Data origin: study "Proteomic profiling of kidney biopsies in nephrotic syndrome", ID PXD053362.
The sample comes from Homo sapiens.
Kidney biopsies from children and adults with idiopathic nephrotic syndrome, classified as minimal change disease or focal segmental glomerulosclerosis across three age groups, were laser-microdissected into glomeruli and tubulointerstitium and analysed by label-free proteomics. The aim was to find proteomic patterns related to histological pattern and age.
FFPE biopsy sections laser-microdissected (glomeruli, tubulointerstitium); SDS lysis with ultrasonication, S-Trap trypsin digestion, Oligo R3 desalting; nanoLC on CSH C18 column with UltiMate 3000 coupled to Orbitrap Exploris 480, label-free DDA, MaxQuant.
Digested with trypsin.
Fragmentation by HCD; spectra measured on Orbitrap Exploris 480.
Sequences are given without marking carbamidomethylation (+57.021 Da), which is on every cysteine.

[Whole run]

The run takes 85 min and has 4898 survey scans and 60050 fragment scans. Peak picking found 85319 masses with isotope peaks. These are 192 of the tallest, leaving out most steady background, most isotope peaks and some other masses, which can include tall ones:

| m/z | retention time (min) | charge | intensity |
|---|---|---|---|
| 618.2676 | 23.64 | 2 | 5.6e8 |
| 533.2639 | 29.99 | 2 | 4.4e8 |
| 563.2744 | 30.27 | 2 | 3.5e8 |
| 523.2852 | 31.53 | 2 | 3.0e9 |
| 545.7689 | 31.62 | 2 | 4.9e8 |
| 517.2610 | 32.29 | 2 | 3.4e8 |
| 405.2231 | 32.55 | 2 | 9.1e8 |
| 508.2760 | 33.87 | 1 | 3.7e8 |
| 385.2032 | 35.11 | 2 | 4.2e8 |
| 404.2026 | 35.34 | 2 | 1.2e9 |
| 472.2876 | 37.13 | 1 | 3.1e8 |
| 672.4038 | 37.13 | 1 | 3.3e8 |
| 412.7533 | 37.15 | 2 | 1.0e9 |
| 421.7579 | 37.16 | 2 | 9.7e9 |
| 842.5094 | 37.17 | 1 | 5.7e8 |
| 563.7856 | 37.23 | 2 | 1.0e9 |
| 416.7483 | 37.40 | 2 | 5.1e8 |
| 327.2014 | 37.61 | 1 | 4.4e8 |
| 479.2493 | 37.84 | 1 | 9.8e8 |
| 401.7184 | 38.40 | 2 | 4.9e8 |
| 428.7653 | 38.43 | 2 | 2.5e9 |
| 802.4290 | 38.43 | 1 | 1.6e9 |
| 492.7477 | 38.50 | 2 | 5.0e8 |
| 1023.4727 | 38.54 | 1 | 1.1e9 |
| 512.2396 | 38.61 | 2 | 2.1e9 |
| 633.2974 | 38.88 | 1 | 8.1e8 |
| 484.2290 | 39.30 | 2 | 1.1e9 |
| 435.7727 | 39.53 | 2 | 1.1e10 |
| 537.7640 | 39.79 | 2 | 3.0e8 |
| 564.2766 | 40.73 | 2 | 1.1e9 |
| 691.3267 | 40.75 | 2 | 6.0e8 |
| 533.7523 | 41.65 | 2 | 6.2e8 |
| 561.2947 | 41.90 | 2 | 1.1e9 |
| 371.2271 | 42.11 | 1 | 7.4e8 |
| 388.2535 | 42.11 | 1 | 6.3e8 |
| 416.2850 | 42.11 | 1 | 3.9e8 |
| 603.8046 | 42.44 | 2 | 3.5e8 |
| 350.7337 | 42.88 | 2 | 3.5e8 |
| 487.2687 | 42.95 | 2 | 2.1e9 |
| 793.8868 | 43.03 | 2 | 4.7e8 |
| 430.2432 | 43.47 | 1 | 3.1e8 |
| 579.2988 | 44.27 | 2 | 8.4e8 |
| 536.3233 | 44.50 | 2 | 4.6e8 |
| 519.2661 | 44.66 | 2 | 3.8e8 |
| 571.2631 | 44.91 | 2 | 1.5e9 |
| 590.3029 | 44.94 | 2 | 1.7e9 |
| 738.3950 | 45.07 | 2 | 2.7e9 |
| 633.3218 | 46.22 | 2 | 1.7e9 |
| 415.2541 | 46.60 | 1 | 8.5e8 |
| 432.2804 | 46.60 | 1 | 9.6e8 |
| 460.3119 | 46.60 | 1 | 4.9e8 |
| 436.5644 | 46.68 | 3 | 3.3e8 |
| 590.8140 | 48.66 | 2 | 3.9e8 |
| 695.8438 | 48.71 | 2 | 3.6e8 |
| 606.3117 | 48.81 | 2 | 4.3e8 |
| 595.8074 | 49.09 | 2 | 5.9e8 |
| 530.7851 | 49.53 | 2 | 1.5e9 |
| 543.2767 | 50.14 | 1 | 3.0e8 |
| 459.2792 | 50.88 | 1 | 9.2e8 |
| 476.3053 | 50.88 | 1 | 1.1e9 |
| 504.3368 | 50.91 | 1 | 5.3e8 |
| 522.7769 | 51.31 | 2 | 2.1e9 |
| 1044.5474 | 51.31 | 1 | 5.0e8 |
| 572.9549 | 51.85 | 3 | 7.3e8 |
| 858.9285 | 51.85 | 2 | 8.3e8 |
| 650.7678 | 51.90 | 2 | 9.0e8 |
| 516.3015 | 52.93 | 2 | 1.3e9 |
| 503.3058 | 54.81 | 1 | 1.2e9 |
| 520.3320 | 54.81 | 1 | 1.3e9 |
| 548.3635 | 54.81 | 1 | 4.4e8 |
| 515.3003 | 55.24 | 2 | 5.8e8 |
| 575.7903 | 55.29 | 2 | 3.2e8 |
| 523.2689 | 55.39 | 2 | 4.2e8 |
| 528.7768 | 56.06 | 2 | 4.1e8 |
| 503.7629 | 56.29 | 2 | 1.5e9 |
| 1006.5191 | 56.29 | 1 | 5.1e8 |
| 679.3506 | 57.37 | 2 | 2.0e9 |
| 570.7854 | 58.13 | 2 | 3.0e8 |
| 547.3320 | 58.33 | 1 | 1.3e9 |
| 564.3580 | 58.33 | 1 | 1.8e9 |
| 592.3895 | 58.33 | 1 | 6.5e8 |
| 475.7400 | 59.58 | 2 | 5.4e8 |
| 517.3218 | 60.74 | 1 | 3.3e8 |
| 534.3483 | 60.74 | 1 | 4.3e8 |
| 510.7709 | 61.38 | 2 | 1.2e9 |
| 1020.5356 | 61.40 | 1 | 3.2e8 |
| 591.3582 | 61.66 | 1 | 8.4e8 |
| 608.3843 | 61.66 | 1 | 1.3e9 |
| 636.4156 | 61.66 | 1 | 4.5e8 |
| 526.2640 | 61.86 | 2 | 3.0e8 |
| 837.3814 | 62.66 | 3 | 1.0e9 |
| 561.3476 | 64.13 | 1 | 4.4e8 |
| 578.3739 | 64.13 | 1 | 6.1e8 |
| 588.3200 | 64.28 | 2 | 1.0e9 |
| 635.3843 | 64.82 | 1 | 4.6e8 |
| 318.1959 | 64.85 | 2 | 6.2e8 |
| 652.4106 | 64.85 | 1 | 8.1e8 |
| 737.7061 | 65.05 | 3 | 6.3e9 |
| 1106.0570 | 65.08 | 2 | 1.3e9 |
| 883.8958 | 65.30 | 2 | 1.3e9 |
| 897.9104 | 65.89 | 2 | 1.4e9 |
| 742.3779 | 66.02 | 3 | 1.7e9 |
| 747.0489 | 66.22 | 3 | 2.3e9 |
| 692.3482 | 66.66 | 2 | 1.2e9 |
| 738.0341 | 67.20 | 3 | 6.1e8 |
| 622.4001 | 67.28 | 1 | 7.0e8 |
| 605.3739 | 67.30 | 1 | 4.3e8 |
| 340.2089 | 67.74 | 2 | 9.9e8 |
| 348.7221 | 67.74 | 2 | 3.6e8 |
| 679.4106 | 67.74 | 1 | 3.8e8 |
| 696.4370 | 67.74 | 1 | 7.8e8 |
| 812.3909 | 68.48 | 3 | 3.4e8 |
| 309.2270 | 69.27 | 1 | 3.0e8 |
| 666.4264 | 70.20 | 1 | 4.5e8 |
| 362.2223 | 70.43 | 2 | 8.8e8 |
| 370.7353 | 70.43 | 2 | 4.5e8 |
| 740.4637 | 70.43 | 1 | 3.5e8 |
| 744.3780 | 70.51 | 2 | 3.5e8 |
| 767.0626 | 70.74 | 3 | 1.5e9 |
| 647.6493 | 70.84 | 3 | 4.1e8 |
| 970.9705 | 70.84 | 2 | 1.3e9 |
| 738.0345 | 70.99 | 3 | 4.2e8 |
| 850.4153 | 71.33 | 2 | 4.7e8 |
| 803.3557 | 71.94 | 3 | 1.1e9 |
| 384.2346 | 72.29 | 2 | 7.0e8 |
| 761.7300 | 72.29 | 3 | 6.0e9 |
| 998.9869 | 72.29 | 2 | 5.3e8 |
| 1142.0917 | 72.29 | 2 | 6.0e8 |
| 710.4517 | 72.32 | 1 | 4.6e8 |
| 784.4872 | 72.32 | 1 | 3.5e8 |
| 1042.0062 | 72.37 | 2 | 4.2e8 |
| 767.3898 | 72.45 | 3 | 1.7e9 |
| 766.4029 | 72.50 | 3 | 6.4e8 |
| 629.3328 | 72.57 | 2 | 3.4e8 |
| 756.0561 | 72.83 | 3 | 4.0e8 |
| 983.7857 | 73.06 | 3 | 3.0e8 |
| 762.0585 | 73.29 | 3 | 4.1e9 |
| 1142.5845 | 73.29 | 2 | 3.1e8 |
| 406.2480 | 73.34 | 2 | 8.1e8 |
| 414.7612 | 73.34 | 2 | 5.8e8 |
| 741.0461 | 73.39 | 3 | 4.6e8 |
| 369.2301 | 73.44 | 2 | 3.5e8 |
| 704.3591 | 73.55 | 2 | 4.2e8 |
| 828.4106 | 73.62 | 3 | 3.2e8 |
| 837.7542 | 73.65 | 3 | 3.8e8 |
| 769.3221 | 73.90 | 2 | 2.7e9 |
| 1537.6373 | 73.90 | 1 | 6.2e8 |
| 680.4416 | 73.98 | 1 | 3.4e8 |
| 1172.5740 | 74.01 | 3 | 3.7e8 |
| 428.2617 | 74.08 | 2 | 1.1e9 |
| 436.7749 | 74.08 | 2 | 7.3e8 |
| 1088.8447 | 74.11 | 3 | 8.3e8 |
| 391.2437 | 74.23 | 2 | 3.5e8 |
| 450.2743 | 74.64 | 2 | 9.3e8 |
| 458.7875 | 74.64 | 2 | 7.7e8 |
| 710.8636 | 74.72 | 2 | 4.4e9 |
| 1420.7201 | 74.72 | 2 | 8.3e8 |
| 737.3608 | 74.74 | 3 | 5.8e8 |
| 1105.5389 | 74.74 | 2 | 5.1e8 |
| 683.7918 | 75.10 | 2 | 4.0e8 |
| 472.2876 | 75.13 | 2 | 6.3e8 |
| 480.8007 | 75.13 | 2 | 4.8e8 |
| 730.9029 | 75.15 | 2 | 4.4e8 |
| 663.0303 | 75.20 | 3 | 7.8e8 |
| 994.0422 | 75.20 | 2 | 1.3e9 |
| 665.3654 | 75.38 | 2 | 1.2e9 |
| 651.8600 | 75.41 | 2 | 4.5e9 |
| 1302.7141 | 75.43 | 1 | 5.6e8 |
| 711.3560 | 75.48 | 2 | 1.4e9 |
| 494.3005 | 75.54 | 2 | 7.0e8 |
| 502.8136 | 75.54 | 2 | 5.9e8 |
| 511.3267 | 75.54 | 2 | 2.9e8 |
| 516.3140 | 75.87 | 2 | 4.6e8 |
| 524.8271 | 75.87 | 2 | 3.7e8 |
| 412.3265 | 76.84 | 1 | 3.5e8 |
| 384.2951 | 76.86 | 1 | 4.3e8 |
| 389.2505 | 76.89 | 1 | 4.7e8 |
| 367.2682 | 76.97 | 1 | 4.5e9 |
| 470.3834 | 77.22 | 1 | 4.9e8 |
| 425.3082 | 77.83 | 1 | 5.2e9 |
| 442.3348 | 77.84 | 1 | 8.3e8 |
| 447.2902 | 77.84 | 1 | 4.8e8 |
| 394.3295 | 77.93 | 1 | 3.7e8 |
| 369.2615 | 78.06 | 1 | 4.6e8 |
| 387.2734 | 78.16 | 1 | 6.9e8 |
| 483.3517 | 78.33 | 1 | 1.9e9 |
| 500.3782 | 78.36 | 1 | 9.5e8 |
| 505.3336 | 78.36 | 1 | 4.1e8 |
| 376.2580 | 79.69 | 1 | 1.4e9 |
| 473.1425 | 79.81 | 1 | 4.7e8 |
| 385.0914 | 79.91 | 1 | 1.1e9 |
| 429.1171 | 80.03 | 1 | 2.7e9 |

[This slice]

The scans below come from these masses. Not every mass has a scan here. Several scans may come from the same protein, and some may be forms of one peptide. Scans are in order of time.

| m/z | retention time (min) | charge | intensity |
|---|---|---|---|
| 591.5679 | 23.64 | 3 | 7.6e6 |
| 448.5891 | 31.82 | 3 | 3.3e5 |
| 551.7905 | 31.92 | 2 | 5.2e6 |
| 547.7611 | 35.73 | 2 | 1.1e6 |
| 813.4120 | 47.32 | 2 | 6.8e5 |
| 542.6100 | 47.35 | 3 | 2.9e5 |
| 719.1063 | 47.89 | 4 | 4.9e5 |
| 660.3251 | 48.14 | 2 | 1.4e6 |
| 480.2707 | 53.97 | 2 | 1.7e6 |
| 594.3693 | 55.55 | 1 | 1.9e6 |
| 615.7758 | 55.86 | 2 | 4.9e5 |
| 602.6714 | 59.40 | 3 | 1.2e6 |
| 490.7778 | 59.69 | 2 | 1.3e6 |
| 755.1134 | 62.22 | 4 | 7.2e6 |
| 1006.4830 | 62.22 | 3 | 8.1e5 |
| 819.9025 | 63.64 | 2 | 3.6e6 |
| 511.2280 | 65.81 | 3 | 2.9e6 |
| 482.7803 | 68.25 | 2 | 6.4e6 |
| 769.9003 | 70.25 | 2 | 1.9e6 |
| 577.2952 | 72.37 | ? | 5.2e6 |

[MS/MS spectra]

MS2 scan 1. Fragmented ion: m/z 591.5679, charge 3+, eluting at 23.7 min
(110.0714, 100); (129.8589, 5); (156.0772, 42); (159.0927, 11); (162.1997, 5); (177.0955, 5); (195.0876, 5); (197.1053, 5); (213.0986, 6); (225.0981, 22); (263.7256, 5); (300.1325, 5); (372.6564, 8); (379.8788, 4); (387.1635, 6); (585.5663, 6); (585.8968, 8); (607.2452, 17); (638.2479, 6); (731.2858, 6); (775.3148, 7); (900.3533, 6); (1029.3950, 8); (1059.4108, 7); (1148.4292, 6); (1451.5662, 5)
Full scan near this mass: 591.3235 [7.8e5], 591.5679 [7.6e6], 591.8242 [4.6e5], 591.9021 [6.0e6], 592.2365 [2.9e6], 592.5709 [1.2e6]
Sequences that fit:
1) HSSWSEGEEHGYSSGH | 0.99
Source protein: Filaggrin-2 (FLG2, Q5D862), a common contaminant
Fragment assignments: 156.0772 = y1 | 213.0986 = y2 | 300.1325 = y3 | 387.1635 = y4 | 607.2452 = y6 | 372.6564 = y7++ | 1059.4108 = y10 | 638.2479 = y12++ | 731.2858 = y13++ | 225.0981 = b2 | 900.3533 = b8 | 1029.3950 = b9 | 195.0876 = y2-H2O | 1148.4292 = b10-H2O | 197.1053 = a2 | 585.5663 = precursor-H2O+++ | 585.8968 = precursor-NH3+++ | 110.0714 = immonium H | 159.0927 = immonium W

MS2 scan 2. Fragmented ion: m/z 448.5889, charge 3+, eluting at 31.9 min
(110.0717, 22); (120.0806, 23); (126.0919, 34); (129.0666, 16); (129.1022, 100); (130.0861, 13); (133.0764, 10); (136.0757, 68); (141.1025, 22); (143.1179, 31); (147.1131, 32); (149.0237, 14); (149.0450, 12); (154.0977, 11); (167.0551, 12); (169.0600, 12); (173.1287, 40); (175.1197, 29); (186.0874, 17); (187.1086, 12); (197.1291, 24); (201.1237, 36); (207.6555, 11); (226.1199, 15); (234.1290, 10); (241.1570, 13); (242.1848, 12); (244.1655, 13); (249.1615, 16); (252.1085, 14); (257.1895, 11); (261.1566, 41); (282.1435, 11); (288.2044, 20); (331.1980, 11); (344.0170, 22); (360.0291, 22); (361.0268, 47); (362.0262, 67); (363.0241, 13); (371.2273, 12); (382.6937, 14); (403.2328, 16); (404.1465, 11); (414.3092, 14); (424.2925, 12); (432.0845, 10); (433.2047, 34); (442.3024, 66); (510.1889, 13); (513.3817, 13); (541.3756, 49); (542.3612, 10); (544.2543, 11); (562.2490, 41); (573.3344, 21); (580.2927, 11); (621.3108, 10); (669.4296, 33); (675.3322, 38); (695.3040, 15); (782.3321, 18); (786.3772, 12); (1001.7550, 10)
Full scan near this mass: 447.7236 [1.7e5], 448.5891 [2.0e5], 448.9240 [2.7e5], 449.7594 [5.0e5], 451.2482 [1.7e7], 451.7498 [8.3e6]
Sequences that fit:
1) VK[Methyl]TVVQLEGDNK | 0.85
Source protein: Fatty acid-binding protein, liver (FABP1, P07148) (or a close relative)
Fragment assignments: 147.1131 = y1 | 261.1566 = y2 | 433.2047 = y4 | 562.2490 = y5 | 675.3322 = y6 | 242.1848 = b2 | 442.3024 = b4 | 541.3756 = b5 | 669.4296 = b6 | 129.1022 = y1-H2O | 130.0861 = y1-NH3 | 424.2925 = b4-H2O | 414.3092 = a4

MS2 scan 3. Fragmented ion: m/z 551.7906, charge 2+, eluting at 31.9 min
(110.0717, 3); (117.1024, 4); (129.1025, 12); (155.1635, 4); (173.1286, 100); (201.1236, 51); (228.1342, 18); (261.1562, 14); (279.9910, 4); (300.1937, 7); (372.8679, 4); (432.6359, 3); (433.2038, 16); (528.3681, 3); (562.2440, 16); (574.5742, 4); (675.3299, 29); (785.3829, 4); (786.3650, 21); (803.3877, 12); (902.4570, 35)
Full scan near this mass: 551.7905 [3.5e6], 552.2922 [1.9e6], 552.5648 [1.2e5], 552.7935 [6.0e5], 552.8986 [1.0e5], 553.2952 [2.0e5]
Relative to scan 2, this peptide measures about 241.18 Da lighter. Recurring here: that scan's y2, y4, y5 and y6. Moved by the same mass: scan 2's b4 to 201.1236 (b2 here), b5 to 300.1937 (b3 here).
Sequences that fit:
1) TVVQLEGDNK | 0.99
Source protein: Fatty acid-binding protein, liver (FABP1, P07148) (or a close relative)
Fragment assignments: 261.1562 = y2 | 433.2038 = y4 | 562.2440 = y5 | 675.3299 = y6 | 803.3877 = y7 | 902.4570 = y8 | 201.1236 = b2 | 300.1937 = b3 | 129.1025 = y1-H2O | 785.3829 = y7-H2O | 786.3650 = y7-NH3 | 173.1286 = a2 | 228.1342 = int VQ

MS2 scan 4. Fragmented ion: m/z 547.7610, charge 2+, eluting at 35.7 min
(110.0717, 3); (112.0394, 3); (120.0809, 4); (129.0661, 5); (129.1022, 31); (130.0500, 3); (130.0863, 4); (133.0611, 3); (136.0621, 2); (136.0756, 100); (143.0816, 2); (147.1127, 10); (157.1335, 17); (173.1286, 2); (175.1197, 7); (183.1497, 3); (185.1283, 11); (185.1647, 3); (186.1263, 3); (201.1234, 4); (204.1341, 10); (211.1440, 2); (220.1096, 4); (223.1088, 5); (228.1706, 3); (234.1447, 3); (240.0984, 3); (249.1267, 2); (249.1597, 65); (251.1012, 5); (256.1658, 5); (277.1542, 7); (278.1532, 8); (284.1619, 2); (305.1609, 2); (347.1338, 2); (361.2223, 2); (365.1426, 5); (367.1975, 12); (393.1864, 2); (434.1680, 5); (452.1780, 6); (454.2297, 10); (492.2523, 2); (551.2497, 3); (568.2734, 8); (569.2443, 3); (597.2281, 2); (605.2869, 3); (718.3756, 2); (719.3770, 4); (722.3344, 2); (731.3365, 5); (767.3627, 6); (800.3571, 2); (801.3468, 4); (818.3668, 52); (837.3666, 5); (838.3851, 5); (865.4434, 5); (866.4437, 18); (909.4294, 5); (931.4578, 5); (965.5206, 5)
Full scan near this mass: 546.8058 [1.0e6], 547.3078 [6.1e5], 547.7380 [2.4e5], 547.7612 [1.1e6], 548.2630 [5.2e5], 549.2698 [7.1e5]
Sequences that fit:
1) YISYNSYGK | 0.99
Source protein: Glutamyl aminopeptidase (ENPEP, Q07075)
Fragment assignments: 147.1127 = y1 | 204.1341 = y2 | 367.1975 = y3 | 454.2297 = y4 | 568.2734 = y5 | 731.3365 = y6 | 818.3668 = y7 | 931.4578 = y8 | 277.1542 = b2 | 129.1022 = y1-H2O | 130.0863 = y1-NH3 | 551.2497 = y5-NH3 | 800.3571 = y7-H2O | 801.3468 = y7-NH3 | 249.1597 = a2 | 173.1286 = int IS-CO | 201.1234 = int IS | 223.1088 = int SY-CO | 251.1012 = int SY | 347.1338 = int SYN-H2O | 365.1426 = int SYN | 452.1780 = int SYNS | 136.0756 = immonium Y
Likely also present: KVFIEDVSR, 2+, precursor 546.81. Ions: 175.1197 = y1 | 228.1706 = b2 | 361.2223 = y3 | 605.2869 = y5 | 718.3756 = y6 | 865.4434 = y7

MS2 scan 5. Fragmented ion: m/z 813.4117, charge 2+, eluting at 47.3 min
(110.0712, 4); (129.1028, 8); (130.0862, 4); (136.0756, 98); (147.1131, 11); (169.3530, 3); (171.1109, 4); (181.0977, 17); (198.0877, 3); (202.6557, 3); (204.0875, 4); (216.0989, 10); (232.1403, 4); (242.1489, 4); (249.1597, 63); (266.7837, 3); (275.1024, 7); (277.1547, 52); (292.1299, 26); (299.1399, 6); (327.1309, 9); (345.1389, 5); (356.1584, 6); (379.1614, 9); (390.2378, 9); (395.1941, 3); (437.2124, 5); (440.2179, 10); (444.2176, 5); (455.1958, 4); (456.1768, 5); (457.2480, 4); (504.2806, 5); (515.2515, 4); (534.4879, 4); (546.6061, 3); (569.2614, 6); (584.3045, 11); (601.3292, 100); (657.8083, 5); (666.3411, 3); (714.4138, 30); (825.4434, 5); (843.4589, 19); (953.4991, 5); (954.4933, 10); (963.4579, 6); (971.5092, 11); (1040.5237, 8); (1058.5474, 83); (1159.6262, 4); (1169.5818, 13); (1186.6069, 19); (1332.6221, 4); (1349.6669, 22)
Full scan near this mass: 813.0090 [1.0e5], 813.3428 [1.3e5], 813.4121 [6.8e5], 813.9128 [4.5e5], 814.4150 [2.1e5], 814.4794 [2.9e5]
Sequences that fit:
1) LYYQSQELPNGSVK | 0.99
Source protein: Na(+)/H(+) exchange regulatory cofactor NHE-RF3 (PDZK1, Q5T2W1) (or a close relative)
Fragment assignments: 147.1131 = y1 | 390.2378 = y4 | 504.2806 = y5 | 601.3292 = y6 | 714.4138 = y7 | 843.4589 = y8 | 971.5092 = y9 | 1058.5474 = y10 | 1186.6069 = y11 | 1349.6669 = y12 | 277.1547 = b2 | 440.2179 = b3 | 129.1028 = y1-H2O | 130.0862 = y1-NH3 | 584.3045 = y6-NH3 | 825.4434 = y8-H2O | 953.4991 = y9-H2O | 954.4933 = y9-NH3 | 1169.5818 = y11-NH3 | 666.3411 = y12-H2O++ | 249.1597 = a2 | 198.0877 = int QS-H2O | 216.0989 = int QS | 292.1299 = int YQ | 327.1309 = int SQE-H2O | 345.1389 = int SQE | 356.1584 = int PNGS | 379.1614 = int YQS | 455.1958 = int YYQ | 136.0756 = immonium Y

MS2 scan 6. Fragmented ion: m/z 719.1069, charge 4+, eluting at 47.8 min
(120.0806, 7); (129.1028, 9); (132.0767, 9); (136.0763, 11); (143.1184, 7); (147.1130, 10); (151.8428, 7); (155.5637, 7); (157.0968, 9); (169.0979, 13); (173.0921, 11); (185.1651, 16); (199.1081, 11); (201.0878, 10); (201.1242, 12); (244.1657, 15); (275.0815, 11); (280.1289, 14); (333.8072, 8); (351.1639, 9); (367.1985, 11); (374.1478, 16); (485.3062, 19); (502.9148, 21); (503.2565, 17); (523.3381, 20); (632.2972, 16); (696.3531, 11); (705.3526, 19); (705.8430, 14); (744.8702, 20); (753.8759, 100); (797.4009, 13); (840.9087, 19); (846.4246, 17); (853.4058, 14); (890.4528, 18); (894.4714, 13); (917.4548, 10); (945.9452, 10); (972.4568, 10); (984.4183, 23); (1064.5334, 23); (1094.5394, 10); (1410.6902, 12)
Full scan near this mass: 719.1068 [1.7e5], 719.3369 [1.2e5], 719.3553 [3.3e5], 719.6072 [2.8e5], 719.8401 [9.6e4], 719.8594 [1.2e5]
Sequences that fit:
1) EAPAPTPTSLEVSSPPDTTEEVDHK[Methyl]PK | 0.35
Source protein: Na(+)/H(+) exchange regulatory cofactor NHE-RF3 (PDZK1, Q5T2W1), if the peptide is right
Fragment assignments: 147.1130 = y1 | 244.1657 = y2 | 523.3381 = y4 | 705.3526 = y12++ | 753.8759 = y13++ | 502.9148 = y13+++ | 797.4009 = y14++ | 840.9087 = y15++ | 890.4528 = y16++ | 201.0878 = b2 | 1094.5394 = b11 | 129.1028 = y1-H2O | 696.3531 = y12-H2O++ | 744.8702 = y13-H2O++ | 280.1289 = b3-H2O | 351.1639 = b4-H2O | 173.0921 = a2 | 169.0979 = int AP | 199.1081 = int PT | 201.1242 = int SL | 367.1985 = int PAPT

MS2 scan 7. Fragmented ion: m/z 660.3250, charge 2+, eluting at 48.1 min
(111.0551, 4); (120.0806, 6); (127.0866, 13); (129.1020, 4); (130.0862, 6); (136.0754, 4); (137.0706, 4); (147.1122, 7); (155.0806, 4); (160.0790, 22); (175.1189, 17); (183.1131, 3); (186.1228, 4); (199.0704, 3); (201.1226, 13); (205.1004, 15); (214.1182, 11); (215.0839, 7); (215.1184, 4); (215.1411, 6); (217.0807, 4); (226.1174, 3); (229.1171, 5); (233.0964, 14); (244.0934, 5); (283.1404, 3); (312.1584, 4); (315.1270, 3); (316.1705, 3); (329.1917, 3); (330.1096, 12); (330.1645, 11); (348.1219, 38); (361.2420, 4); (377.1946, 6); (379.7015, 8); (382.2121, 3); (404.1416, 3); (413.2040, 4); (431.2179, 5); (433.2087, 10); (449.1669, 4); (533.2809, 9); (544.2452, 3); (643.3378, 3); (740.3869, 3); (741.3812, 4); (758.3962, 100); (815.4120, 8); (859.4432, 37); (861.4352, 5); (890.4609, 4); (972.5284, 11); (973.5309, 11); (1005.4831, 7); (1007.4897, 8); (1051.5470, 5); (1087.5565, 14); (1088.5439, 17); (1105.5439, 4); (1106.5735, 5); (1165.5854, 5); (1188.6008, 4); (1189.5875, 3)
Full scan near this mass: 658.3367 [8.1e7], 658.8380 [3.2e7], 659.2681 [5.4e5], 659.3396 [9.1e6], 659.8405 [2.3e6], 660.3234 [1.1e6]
Sequences that fit:
1) MTDITPQGVAMR | 0.99
Source protein: Na(+)/H(+) exchange regulatory cofactor NHE-RF3 (PDZK1, Q5T2W1) (or a close relative)
Fragment assignments: 175.1189 = y1 | 377.1946 = y3 | 533.2809 = y5 | 758.3962 = y7 | 379.7015 = y7++ | 859.4432 = y8 | 972.5284 = y9 | 1087.5565 = y10 | 1188.6008 = y11 | 233.0964 = b2 | 348.1219 = b3 | 215.0839 = b2-H2O | 330.1096 = b3-H2O | 544.2452 = b5-H2O | 205.1004 = a2 | 199.0704 = int TD-H2O | 201.1226 = int DI-CO | 217.0807 = int TD | 226.1174 = int PQ | 229.1171 = int DI | 283.1404 = int PQG | 330.1645 = int TDI | 973.5309 = y9 isotope

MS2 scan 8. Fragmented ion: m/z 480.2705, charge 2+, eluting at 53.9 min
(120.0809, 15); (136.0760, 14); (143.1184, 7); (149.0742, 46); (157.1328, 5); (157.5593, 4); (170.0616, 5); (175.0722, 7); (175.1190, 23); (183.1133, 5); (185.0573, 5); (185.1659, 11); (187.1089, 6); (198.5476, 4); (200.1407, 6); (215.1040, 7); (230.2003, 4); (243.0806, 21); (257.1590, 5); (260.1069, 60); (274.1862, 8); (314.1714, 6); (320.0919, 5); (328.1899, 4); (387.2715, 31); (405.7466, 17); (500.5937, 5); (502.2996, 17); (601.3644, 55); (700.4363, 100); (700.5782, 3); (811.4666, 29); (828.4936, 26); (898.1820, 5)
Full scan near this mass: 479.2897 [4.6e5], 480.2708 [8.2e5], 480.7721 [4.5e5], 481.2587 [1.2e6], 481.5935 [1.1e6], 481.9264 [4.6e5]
Sequences that fit:
1) MQVVDLVR | 0.99
Source protein: Na(+)/H(+) exchange regulatory cofactor NHE-RF3 (PDZK1, Q5T2W1)
Fragment assignments: 175.1190 = y1 | 274.1862 = y2 | 387.2715 = y3 | 502.2996 = y4 | 601.3644 = y5 | 700.4363 = y6 | 828.4936 = y7 | 260.1069 = b2 | 257.1590 = y2-NH3 | 811.4666 = y7-NH3 | 405.7466 = y7-H2O++ | 243.0806 = b2-NH3 | 187.1089 = int VD-CO | 215.1040 = int VD | 314.1714 = int VVD

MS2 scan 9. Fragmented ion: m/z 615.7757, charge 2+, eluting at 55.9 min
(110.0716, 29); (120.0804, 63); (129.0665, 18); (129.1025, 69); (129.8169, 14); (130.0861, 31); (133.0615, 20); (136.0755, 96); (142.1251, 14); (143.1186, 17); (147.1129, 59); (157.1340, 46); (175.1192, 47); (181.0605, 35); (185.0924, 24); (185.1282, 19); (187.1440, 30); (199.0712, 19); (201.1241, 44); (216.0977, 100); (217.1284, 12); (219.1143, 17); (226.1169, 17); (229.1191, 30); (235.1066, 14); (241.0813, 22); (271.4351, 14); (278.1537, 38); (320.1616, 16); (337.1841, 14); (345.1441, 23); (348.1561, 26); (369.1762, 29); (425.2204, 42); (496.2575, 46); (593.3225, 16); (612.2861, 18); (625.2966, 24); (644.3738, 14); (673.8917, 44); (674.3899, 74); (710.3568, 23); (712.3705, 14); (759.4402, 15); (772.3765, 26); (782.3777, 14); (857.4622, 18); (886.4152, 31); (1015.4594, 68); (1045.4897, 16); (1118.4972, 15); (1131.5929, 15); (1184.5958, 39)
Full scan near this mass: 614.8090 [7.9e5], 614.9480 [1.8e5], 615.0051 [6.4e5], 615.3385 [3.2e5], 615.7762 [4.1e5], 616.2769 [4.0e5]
Sequences that fit:
1) SQENFEAFMK | 0.99
Source protein: Fatty acid-binding protein, liver (FABP1, P07148)
Fragment assignments: 147.1129 = y1 | 278.1537 = y2 | 425.2204 = y3 | 496.2575 = y4 | 625.2966 = y5 | 772.3765 = y6 | 886.4152 = y7 | 1015.4594 = y8 | 216.0977 = b2 | 345.1441 = b3 | 129.1025 = y1-H2O | 130.0861 = y1-NH3 | 199.0712 = b2-NH3 | 348.1561 = int FEA | 120.0804 = immonium F

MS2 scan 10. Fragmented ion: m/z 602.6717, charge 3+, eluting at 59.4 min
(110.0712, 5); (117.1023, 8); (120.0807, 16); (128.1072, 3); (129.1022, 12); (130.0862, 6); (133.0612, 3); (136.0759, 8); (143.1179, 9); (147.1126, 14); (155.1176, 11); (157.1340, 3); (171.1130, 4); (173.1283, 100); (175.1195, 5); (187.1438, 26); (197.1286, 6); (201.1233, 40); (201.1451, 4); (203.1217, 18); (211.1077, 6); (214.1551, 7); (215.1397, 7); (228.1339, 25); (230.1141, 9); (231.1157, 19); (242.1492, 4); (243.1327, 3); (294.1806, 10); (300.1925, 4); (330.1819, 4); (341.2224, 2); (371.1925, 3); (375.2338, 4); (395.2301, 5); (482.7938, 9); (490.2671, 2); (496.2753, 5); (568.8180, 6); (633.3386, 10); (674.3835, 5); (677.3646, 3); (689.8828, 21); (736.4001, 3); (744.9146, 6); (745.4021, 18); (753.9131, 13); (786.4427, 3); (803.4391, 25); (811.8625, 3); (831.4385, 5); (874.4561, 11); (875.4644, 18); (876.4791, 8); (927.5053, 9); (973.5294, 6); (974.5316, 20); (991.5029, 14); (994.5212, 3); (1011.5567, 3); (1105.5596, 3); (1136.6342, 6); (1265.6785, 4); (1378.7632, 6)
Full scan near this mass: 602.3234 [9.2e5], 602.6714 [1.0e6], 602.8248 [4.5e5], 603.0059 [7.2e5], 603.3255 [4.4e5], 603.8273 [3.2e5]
Relative to scan 3, this peptide measures about 703.43 Da heavier. Shared peaks include scan 3's b2 and b3. Moved by the same mass: scan 3's y4 to 1136.6342 (y10 here), y5 to 1265.6785 (y11 here), y6 to 1378.7632 (y12 here).
Sequences that fit:
1) TVVQLEGDNK[Methyl]LVTTFK | 0.80
Source protein: Fatty acid-binding protein, liver (FABP1, P07148) (or a close relative), if the peptide is right
Fragment assignments: 147.1126 = y1 | 294.1806 = y2 | 395.2301 = y3 | 496.2753 = y4 | 482.7938 = y8++ | 1136.6342 = y10 | 568.8180 = y10++ | 1265.6785 = y11 | 633.3386 = y11++ | 1378.7632 = y12 | 689.8828 = y12++ | 753.9131 = y13++ | 803.4391 = y14++ | 201.1233 = b2 | 300.1925 = b3 | 129.1022 = y1-H2O | 130.0862 = y1-NH3 | 744.9146 = y13-H2O++ | 745.4021 = y13-NH3++ | 173.1283 = a2 | 214.1551 = int QL-CO | 215.1397 = int LE-CO | 228.1339 = int VQ | 242.1492 = int QL | 243.1327 = int LE | 371.1925 = int QLE | 120.0807 = immonium F

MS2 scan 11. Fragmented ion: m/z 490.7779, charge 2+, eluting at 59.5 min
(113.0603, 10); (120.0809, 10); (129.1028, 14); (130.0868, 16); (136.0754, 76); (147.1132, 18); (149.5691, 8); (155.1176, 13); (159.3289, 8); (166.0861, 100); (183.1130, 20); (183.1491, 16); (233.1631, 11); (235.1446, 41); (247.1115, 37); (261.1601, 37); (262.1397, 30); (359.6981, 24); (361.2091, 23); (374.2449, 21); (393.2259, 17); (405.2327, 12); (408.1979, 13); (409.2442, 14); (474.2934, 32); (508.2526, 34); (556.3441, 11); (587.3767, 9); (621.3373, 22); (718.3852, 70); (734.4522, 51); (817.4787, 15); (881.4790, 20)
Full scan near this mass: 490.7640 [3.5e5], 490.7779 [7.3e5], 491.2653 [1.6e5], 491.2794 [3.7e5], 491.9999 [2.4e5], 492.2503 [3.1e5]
Sequences that fit:
1) VM[Oxidation]FLLVDK | 0.99
Source protein: Na(+)/H(+) exchange regulatory cofactor NHE-RF3 (PDZK1, Q5T2W1) (or a close relative)
Fragment assignments: 147.1132 = y1 | 262.1397 = y2 | 361.2091 = y3 | 474.2934 = y4 | 587.3767 = y5 | 734.4522 = y6 | 881.4790 = y7 | 247.1115 = b2 | 129.1028 = y1-H2O | 130.0868 = y1-NH3 | 817.4787 = y7-CH4SO | 183.1130 = b2-CH4SO | 374.2449 = int FLL | 408.1979 = int M[Oxidation]FL | 120.0809 = immonium F

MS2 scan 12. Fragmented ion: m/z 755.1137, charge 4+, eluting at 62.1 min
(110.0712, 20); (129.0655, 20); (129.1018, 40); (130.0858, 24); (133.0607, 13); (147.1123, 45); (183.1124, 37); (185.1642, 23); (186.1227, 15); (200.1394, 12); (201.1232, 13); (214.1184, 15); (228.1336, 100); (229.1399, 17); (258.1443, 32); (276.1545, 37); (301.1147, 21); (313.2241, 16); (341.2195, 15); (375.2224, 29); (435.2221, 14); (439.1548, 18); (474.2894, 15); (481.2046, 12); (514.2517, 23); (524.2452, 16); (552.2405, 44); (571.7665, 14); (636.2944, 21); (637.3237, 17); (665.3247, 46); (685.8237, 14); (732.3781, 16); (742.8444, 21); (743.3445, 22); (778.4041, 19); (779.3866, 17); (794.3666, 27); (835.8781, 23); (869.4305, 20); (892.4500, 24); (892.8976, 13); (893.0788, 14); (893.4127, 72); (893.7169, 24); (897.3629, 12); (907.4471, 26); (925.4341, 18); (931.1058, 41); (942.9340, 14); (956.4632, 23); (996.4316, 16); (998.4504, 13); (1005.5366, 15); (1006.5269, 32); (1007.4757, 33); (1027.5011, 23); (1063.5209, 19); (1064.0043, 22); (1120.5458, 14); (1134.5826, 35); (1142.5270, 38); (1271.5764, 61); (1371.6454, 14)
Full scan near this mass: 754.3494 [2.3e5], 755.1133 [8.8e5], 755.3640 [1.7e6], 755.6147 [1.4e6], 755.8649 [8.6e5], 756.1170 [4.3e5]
Sequences that fit:
1) AGVLADDHLIEVNGENVEDASHEEVVEK | 0.99
Source protein: Na(+)/H(+) exchange regulatory cofactor NHE-RF3 (PDZK1, Q5T2W1) (or a close relative)
Fragment assignments: 147.1123 = y1 | 276.1545 = y2 | 375.2224 = y3 | 474.2894 = y4 | 732.3781 = y6 | 869.4305 = y7 | 435.2221 = y7++ | 956.4632 = y8 | 1027.5011 = y9 | 514.2517 = y9++ | 1142.5270 = y10 | 571.7665 = y10++ | 1271.5764 = y11 | 636.2944 = y11++ | 685.8237 = y12++ | 742.8444 = y13++ | 835.8781 = y15++ | 892.8976 = y16++ | 893.0788 = y24+++ | 129.0655 = b2 | 228.1336 = b3 | 341.2195 = b4 | 892.4500 = b9 | 1005.5366 = b10 | 1134.5826 = b11 | 1371.6454 = b26++ | 129.1018 = y1-H2O | 130.0858 = y1-NH3 | 258.1443 = y2-H2O | 229.1399 = y4-NH3++ | 998.4504 = y18-NH3++ | 200.1394 = a3 | 313.2241 = a4 | 186.1227 = int VN-CO | 214.1184 = int VN | 301.1147 = int NGE | 439.1548 = int ADDH | 481.2046 = int DDHL | 110.0712 = immonium H | 743.3445 = y13++ isotope

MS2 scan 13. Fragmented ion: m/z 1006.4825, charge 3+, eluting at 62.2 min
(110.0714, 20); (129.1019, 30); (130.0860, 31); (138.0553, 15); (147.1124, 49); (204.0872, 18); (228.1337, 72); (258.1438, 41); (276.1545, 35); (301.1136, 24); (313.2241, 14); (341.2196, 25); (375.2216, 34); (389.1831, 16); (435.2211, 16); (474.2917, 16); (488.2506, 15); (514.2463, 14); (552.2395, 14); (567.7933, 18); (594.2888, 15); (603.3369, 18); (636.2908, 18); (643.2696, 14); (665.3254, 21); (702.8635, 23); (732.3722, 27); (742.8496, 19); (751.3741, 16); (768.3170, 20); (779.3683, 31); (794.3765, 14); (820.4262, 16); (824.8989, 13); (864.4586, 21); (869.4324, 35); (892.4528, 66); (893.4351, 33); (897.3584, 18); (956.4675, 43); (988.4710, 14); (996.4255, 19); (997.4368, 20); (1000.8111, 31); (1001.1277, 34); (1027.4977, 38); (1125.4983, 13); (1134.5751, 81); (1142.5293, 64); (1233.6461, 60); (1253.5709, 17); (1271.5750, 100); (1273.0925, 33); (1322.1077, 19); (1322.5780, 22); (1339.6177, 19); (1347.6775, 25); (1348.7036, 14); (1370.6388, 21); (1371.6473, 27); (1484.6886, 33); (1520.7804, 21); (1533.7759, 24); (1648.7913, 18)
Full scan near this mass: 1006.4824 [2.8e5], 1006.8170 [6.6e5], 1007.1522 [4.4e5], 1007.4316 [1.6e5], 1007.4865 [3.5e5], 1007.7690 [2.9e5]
Same neutral mass as scan 12, at another charge and at about the same time. Shared peaks include scan 12's y7, y7++, y8, y9, y10, y11, y11++ and y13++.
Sequences that fit:
1) AGVLADDHLIEVNGENVEDASHEEVVEK | 0.99
Source protein: Na(+)/H(+) exchange regulatory cofactor NHE-RF3 (PDZK1, Q5T2W1) (or a close relative)
Fragment assignments: 147.1124 = y1 | 276.1545 = y2 | 375.2216 = y3 | 474.2917 = y4 | 603.3369 = y5 | 732.3722 = y6 | 869.4324 = y7 | 435.2211 = y7++ | 956.4675 = y8 | 1027.4977 = y9 | 1142.5293 = y10 | 1271.5750 = y11 | 636.2908 = y11++ | 1370.6388 = y12 | 1484.6886 = y13 | 742.8496 = y13++ | 228.1337 = b3 | 341.2196 = b4 | 779.3683 = b8 | 892.4528 = b9 | 1134.5751 = b11 | 567.7933 = b11++ | 1233.6461 = b12 | 1347.6775 = b13 | 702.8635 = b14++ | 1322.1077 = b25++ | 1371.6473 = b26++ | 129.1019 = y1-H2O | 130.0860 = y1-NH3 | 258.1438 = y2-H2O | 1125.4983 = y10-NH3 | 1253.5709 = y11-H2O | 313.2241 = a4 | 751.3741 = a8 | 864.4586 = a9 | 1000.8111 = precursor-NH3+++ | 301.1136 = int NGE | 110.0714 = immonium H

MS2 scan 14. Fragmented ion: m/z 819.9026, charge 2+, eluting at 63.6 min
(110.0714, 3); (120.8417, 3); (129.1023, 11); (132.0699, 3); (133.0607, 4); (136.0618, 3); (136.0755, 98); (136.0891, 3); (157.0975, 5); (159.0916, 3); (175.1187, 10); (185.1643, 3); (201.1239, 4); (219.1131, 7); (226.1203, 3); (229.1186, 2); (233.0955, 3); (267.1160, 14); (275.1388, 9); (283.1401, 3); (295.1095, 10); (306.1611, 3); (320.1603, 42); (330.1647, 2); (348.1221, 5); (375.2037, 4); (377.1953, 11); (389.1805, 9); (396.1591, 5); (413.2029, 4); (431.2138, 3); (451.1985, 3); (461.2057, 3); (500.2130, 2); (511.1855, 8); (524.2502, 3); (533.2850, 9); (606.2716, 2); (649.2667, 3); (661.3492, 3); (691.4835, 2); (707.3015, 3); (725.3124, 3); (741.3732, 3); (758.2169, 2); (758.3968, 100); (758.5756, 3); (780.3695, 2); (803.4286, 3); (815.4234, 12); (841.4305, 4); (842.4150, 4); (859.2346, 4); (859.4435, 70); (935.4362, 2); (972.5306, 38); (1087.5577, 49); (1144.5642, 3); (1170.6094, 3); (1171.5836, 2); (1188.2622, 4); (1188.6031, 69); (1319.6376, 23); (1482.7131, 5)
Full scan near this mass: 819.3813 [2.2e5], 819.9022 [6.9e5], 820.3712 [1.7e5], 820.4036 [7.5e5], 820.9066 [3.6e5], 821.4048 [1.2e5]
Compared with scan 7, this peptide measures about 319.16 Da heavier. The peaks in common include that scan's y1, y3, y5, y7, y8, y9, y10 and y11.
Sequences that fit:
1) GVYMTDITPQGVAMR | 0.99
Source protein: Na(+)/H(+) exchange regulatory cofactor NHE-RF3 (PDZK1, Q5T2W1) (or a close relative)
Fragment assignments: 175.1187 = y1 | 306.1611 = y2 | 377.1953 = y3 | 533.2850 = y5 | 661.3492 = y6 | 758.3968 = y7 | 859.4435 = y8 | 972.5306 = y9 | 1087.5577 = y10 | 1188.6031 = y11 | 1319.6376 = y12 | 1482.7131 = y13 | 157.0975 = b2 | 320.1603 = b3 | 451.1985 = b4 | 780.3695 = b7 | 741.3732 = y7-NH3 | 841.4305 = y8-H2O | 842.4150 = y8-NH3 | 1170.6094 = y11-H2O | 1171.5836 = y11-NH3 | 649.2667 = b6-H2O | 129.1023 = a2 | 201.1239 = int DI-CO | 226.1203 = int PQ | 229.1186 = int DI | 233.0955 = int MT | 267.1160 = int YM-CO | 283.1401 = int PQG | 295.1095 = int YM | 330.1647 = int TDI | 348.1221 = int MTD | 396.1591 = int YMT | 431.2138 = int TDIT | 461.2057 = int MTDI | 511.1855 = int YMTD | 136.0755 = immonium Y

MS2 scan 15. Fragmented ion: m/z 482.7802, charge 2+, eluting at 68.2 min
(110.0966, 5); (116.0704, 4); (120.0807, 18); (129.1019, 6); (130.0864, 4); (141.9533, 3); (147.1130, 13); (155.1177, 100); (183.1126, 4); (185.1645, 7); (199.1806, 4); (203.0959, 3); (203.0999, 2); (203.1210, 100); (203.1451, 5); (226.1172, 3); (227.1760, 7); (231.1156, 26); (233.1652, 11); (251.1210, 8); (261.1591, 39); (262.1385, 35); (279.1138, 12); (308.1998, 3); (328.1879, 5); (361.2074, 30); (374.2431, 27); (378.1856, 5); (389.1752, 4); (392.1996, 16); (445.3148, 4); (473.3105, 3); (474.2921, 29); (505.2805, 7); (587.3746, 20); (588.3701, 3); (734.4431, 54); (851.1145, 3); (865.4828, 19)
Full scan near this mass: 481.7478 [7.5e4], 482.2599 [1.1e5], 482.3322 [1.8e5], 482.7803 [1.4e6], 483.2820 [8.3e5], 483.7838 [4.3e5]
Against scan 11, the neutral mass is about 16.00 Da lighter. The peaks in common include that scan's y1, y2, y3, y4, y5 and y6. Shifted by that mass: scan 11's b2 to 231.1156, y7 to 865.4828.
Sequences that fit:
1) VMFLLVDK | 0.99
Source protein: Na(+)/H(+) exchange regulatory cofactor NHE-RF3 (PDZK1, Q5T2W1) (or a close relative)
Fragment assignments: 147.1130 = y1 | 262.1385 = y2 | 361.2074 = y3 | 474.2921 = y4 | 587.3746 = y5 | 734.4431 = y6 | 865.4828 = y7 | 231.1156 = b2 | 378.1856 = b3 | 129.1019 = y1-H2O | 130.0864 = y1-NH3 | 203.1210 = a2 | 199.1806 = int LL-CO | 227.1760 = int LL | 233.1652 = int FL-CO | 251.1210 = int MF-CO | 261.1591 = int FL | 279.1138 = int MF | 328.1879 = int LVD | 374.2431 = int FLL | 392.1996 = int MFL | 473.3105 = int FLLV | 505.2805 = int MFLL | 120.0807 = immonium F

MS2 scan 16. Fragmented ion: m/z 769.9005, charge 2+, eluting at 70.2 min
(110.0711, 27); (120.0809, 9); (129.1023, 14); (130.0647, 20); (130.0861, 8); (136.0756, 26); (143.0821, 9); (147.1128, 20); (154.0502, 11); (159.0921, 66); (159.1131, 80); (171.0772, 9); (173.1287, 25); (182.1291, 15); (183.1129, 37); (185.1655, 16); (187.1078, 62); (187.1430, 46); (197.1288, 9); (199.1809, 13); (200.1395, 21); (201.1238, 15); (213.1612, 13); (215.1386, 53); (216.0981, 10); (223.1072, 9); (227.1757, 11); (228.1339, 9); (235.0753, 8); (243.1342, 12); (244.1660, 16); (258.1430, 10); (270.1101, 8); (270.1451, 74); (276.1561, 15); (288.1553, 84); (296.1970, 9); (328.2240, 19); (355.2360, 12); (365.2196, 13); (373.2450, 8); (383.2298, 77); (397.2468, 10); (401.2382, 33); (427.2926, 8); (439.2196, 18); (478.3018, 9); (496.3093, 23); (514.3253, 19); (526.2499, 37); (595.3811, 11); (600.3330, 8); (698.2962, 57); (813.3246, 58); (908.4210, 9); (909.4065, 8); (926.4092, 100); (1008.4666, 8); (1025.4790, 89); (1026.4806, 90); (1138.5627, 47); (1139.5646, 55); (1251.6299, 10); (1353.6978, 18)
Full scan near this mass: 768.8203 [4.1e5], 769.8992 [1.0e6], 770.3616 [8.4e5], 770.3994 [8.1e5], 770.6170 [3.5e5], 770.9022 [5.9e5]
Sequences that fit:
1) SVTLLVLDGDSYEK | 0.99
Source protein: Na(+)/H(+) exchange regulatory cofactor NHE-RF3 (PDZK1, Q5T2W1)
Fragment assignments: 147.1128 = y1 | 276.1561 = y2 | 439.2196 = y3 | 526.2499 = y4 | 698.2962 = y6 | 813.3246 = y7 | 926.4092 = y8 | 1025.4790 = y9 | 1138.5627 = y10 | 187.1078 = b2 | 288.1553 = b3 | 401.2382 = b4 | 514.3253 = b5 | 129.1023 = y1-H2O | 130.0861 = y1-NH3 | 258.1430 = y2-H2O | 270.1451 = b3-H2O | 383.2298 = b4-H2O | 496.3093 = b5-H2O | 595.3811 = b6-H2O | 159.1131 = a2 | 373.2450 = a4 | 173.1287 = int VT-CO | 183.1129 = int VT-H2O | 185.1655 = int LV-CO | 187.1430 = int TL-CO | 197.1288 = int TL-H2O | 199.1809 = int LL-CO | 201.1238 = int VT | 213.1612 = int LV | 215.1386 = int TL | 227.1757 = int LL | 328.2240 = int TLL | 427.2926 = int VTLL | 136.0756 = immonium Y | 1026.4806 = y9 isotope | 1139.5646 = y10 isotope

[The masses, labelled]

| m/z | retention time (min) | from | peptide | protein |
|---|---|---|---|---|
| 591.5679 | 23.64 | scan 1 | HSSWSEGEEHGYSSGH | FLG2, a contaminant |
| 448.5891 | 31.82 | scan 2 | VK[Methyl]TVVQLEGDNK | FABP1 (or a close relative) |
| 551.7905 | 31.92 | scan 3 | TVVQLEGDNK | FABP1 (or a close relative) |
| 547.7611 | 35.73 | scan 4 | YISYNSYGK | ENPEP |
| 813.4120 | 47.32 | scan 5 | LYYQSQELPNGSVK | PDZK1 (or a close relative) |
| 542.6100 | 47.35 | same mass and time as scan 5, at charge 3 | LYYQSQELPNGSVK | PDZK1 (or a close relative) |
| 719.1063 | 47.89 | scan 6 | EAPAPTPTSLEVSSPPDTTEEVDHK[Methyl]PK (only a guess) | PDZK1, if the peptide is right |
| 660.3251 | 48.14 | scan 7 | MTDITPQGVAMR | PDZK1 (or a close relative) |
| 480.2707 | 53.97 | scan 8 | MQVVDLVR | PDZK1 |
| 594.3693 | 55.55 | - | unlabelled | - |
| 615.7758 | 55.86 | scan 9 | SQENFEAFMK | FABP1 |
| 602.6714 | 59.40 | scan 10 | TVVQLEGDNK[Methyl]LVTTFK (uncertain) | FABP1 (or a close relative), if the peptide is right |
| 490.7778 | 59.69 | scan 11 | VM[Oxidation]FLLVDK | PDZK1 (or a close relative) |
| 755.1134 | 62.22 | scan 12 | AGVLADDHLIEVNGENVEDASHEEVVEK | PDZK1 (or a close relative) |
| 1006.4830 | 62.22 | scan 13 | AGVLADDHLIEVNGENVEDASHEEVVEK | PDZK1 (or a close relative) |
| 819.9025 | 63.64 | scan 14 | GVYMTDITPQGVAMR | PDZK1 (or a close relative) |
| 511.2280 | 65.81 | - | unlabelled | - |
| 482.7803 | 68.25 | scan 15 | VMFLLVDK | PDZK1 (or a close relative) |
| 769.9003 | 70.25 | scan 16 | SVTLLVLDGDSYEK | PDZK1 |
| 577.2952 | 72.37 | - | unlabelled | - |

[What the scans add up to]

- Scans 2, 3 and 9: 3 peptides of Fatty acid-binding protein, liver (FABP1, P07148). These scans cover residues 11-20 and 79-90 of its 127 residues. 2 of the peptides could also come from a close relative. Scan 10 may belong here too.
- Scans 5, 7, 8, 11, 12, 13, 14, 15 and 16: 7 peptides of Na(+)/H(+) exchange regulatory cofactor NHE-RF3 (PDZK1, Q5T2W1). These scans cover residues 69-76, 81-94, 157-199, 207-214 and 337-350 of its 519 residues. 5 of the peptides could also come from a close relative. Scan 6 may belong here too.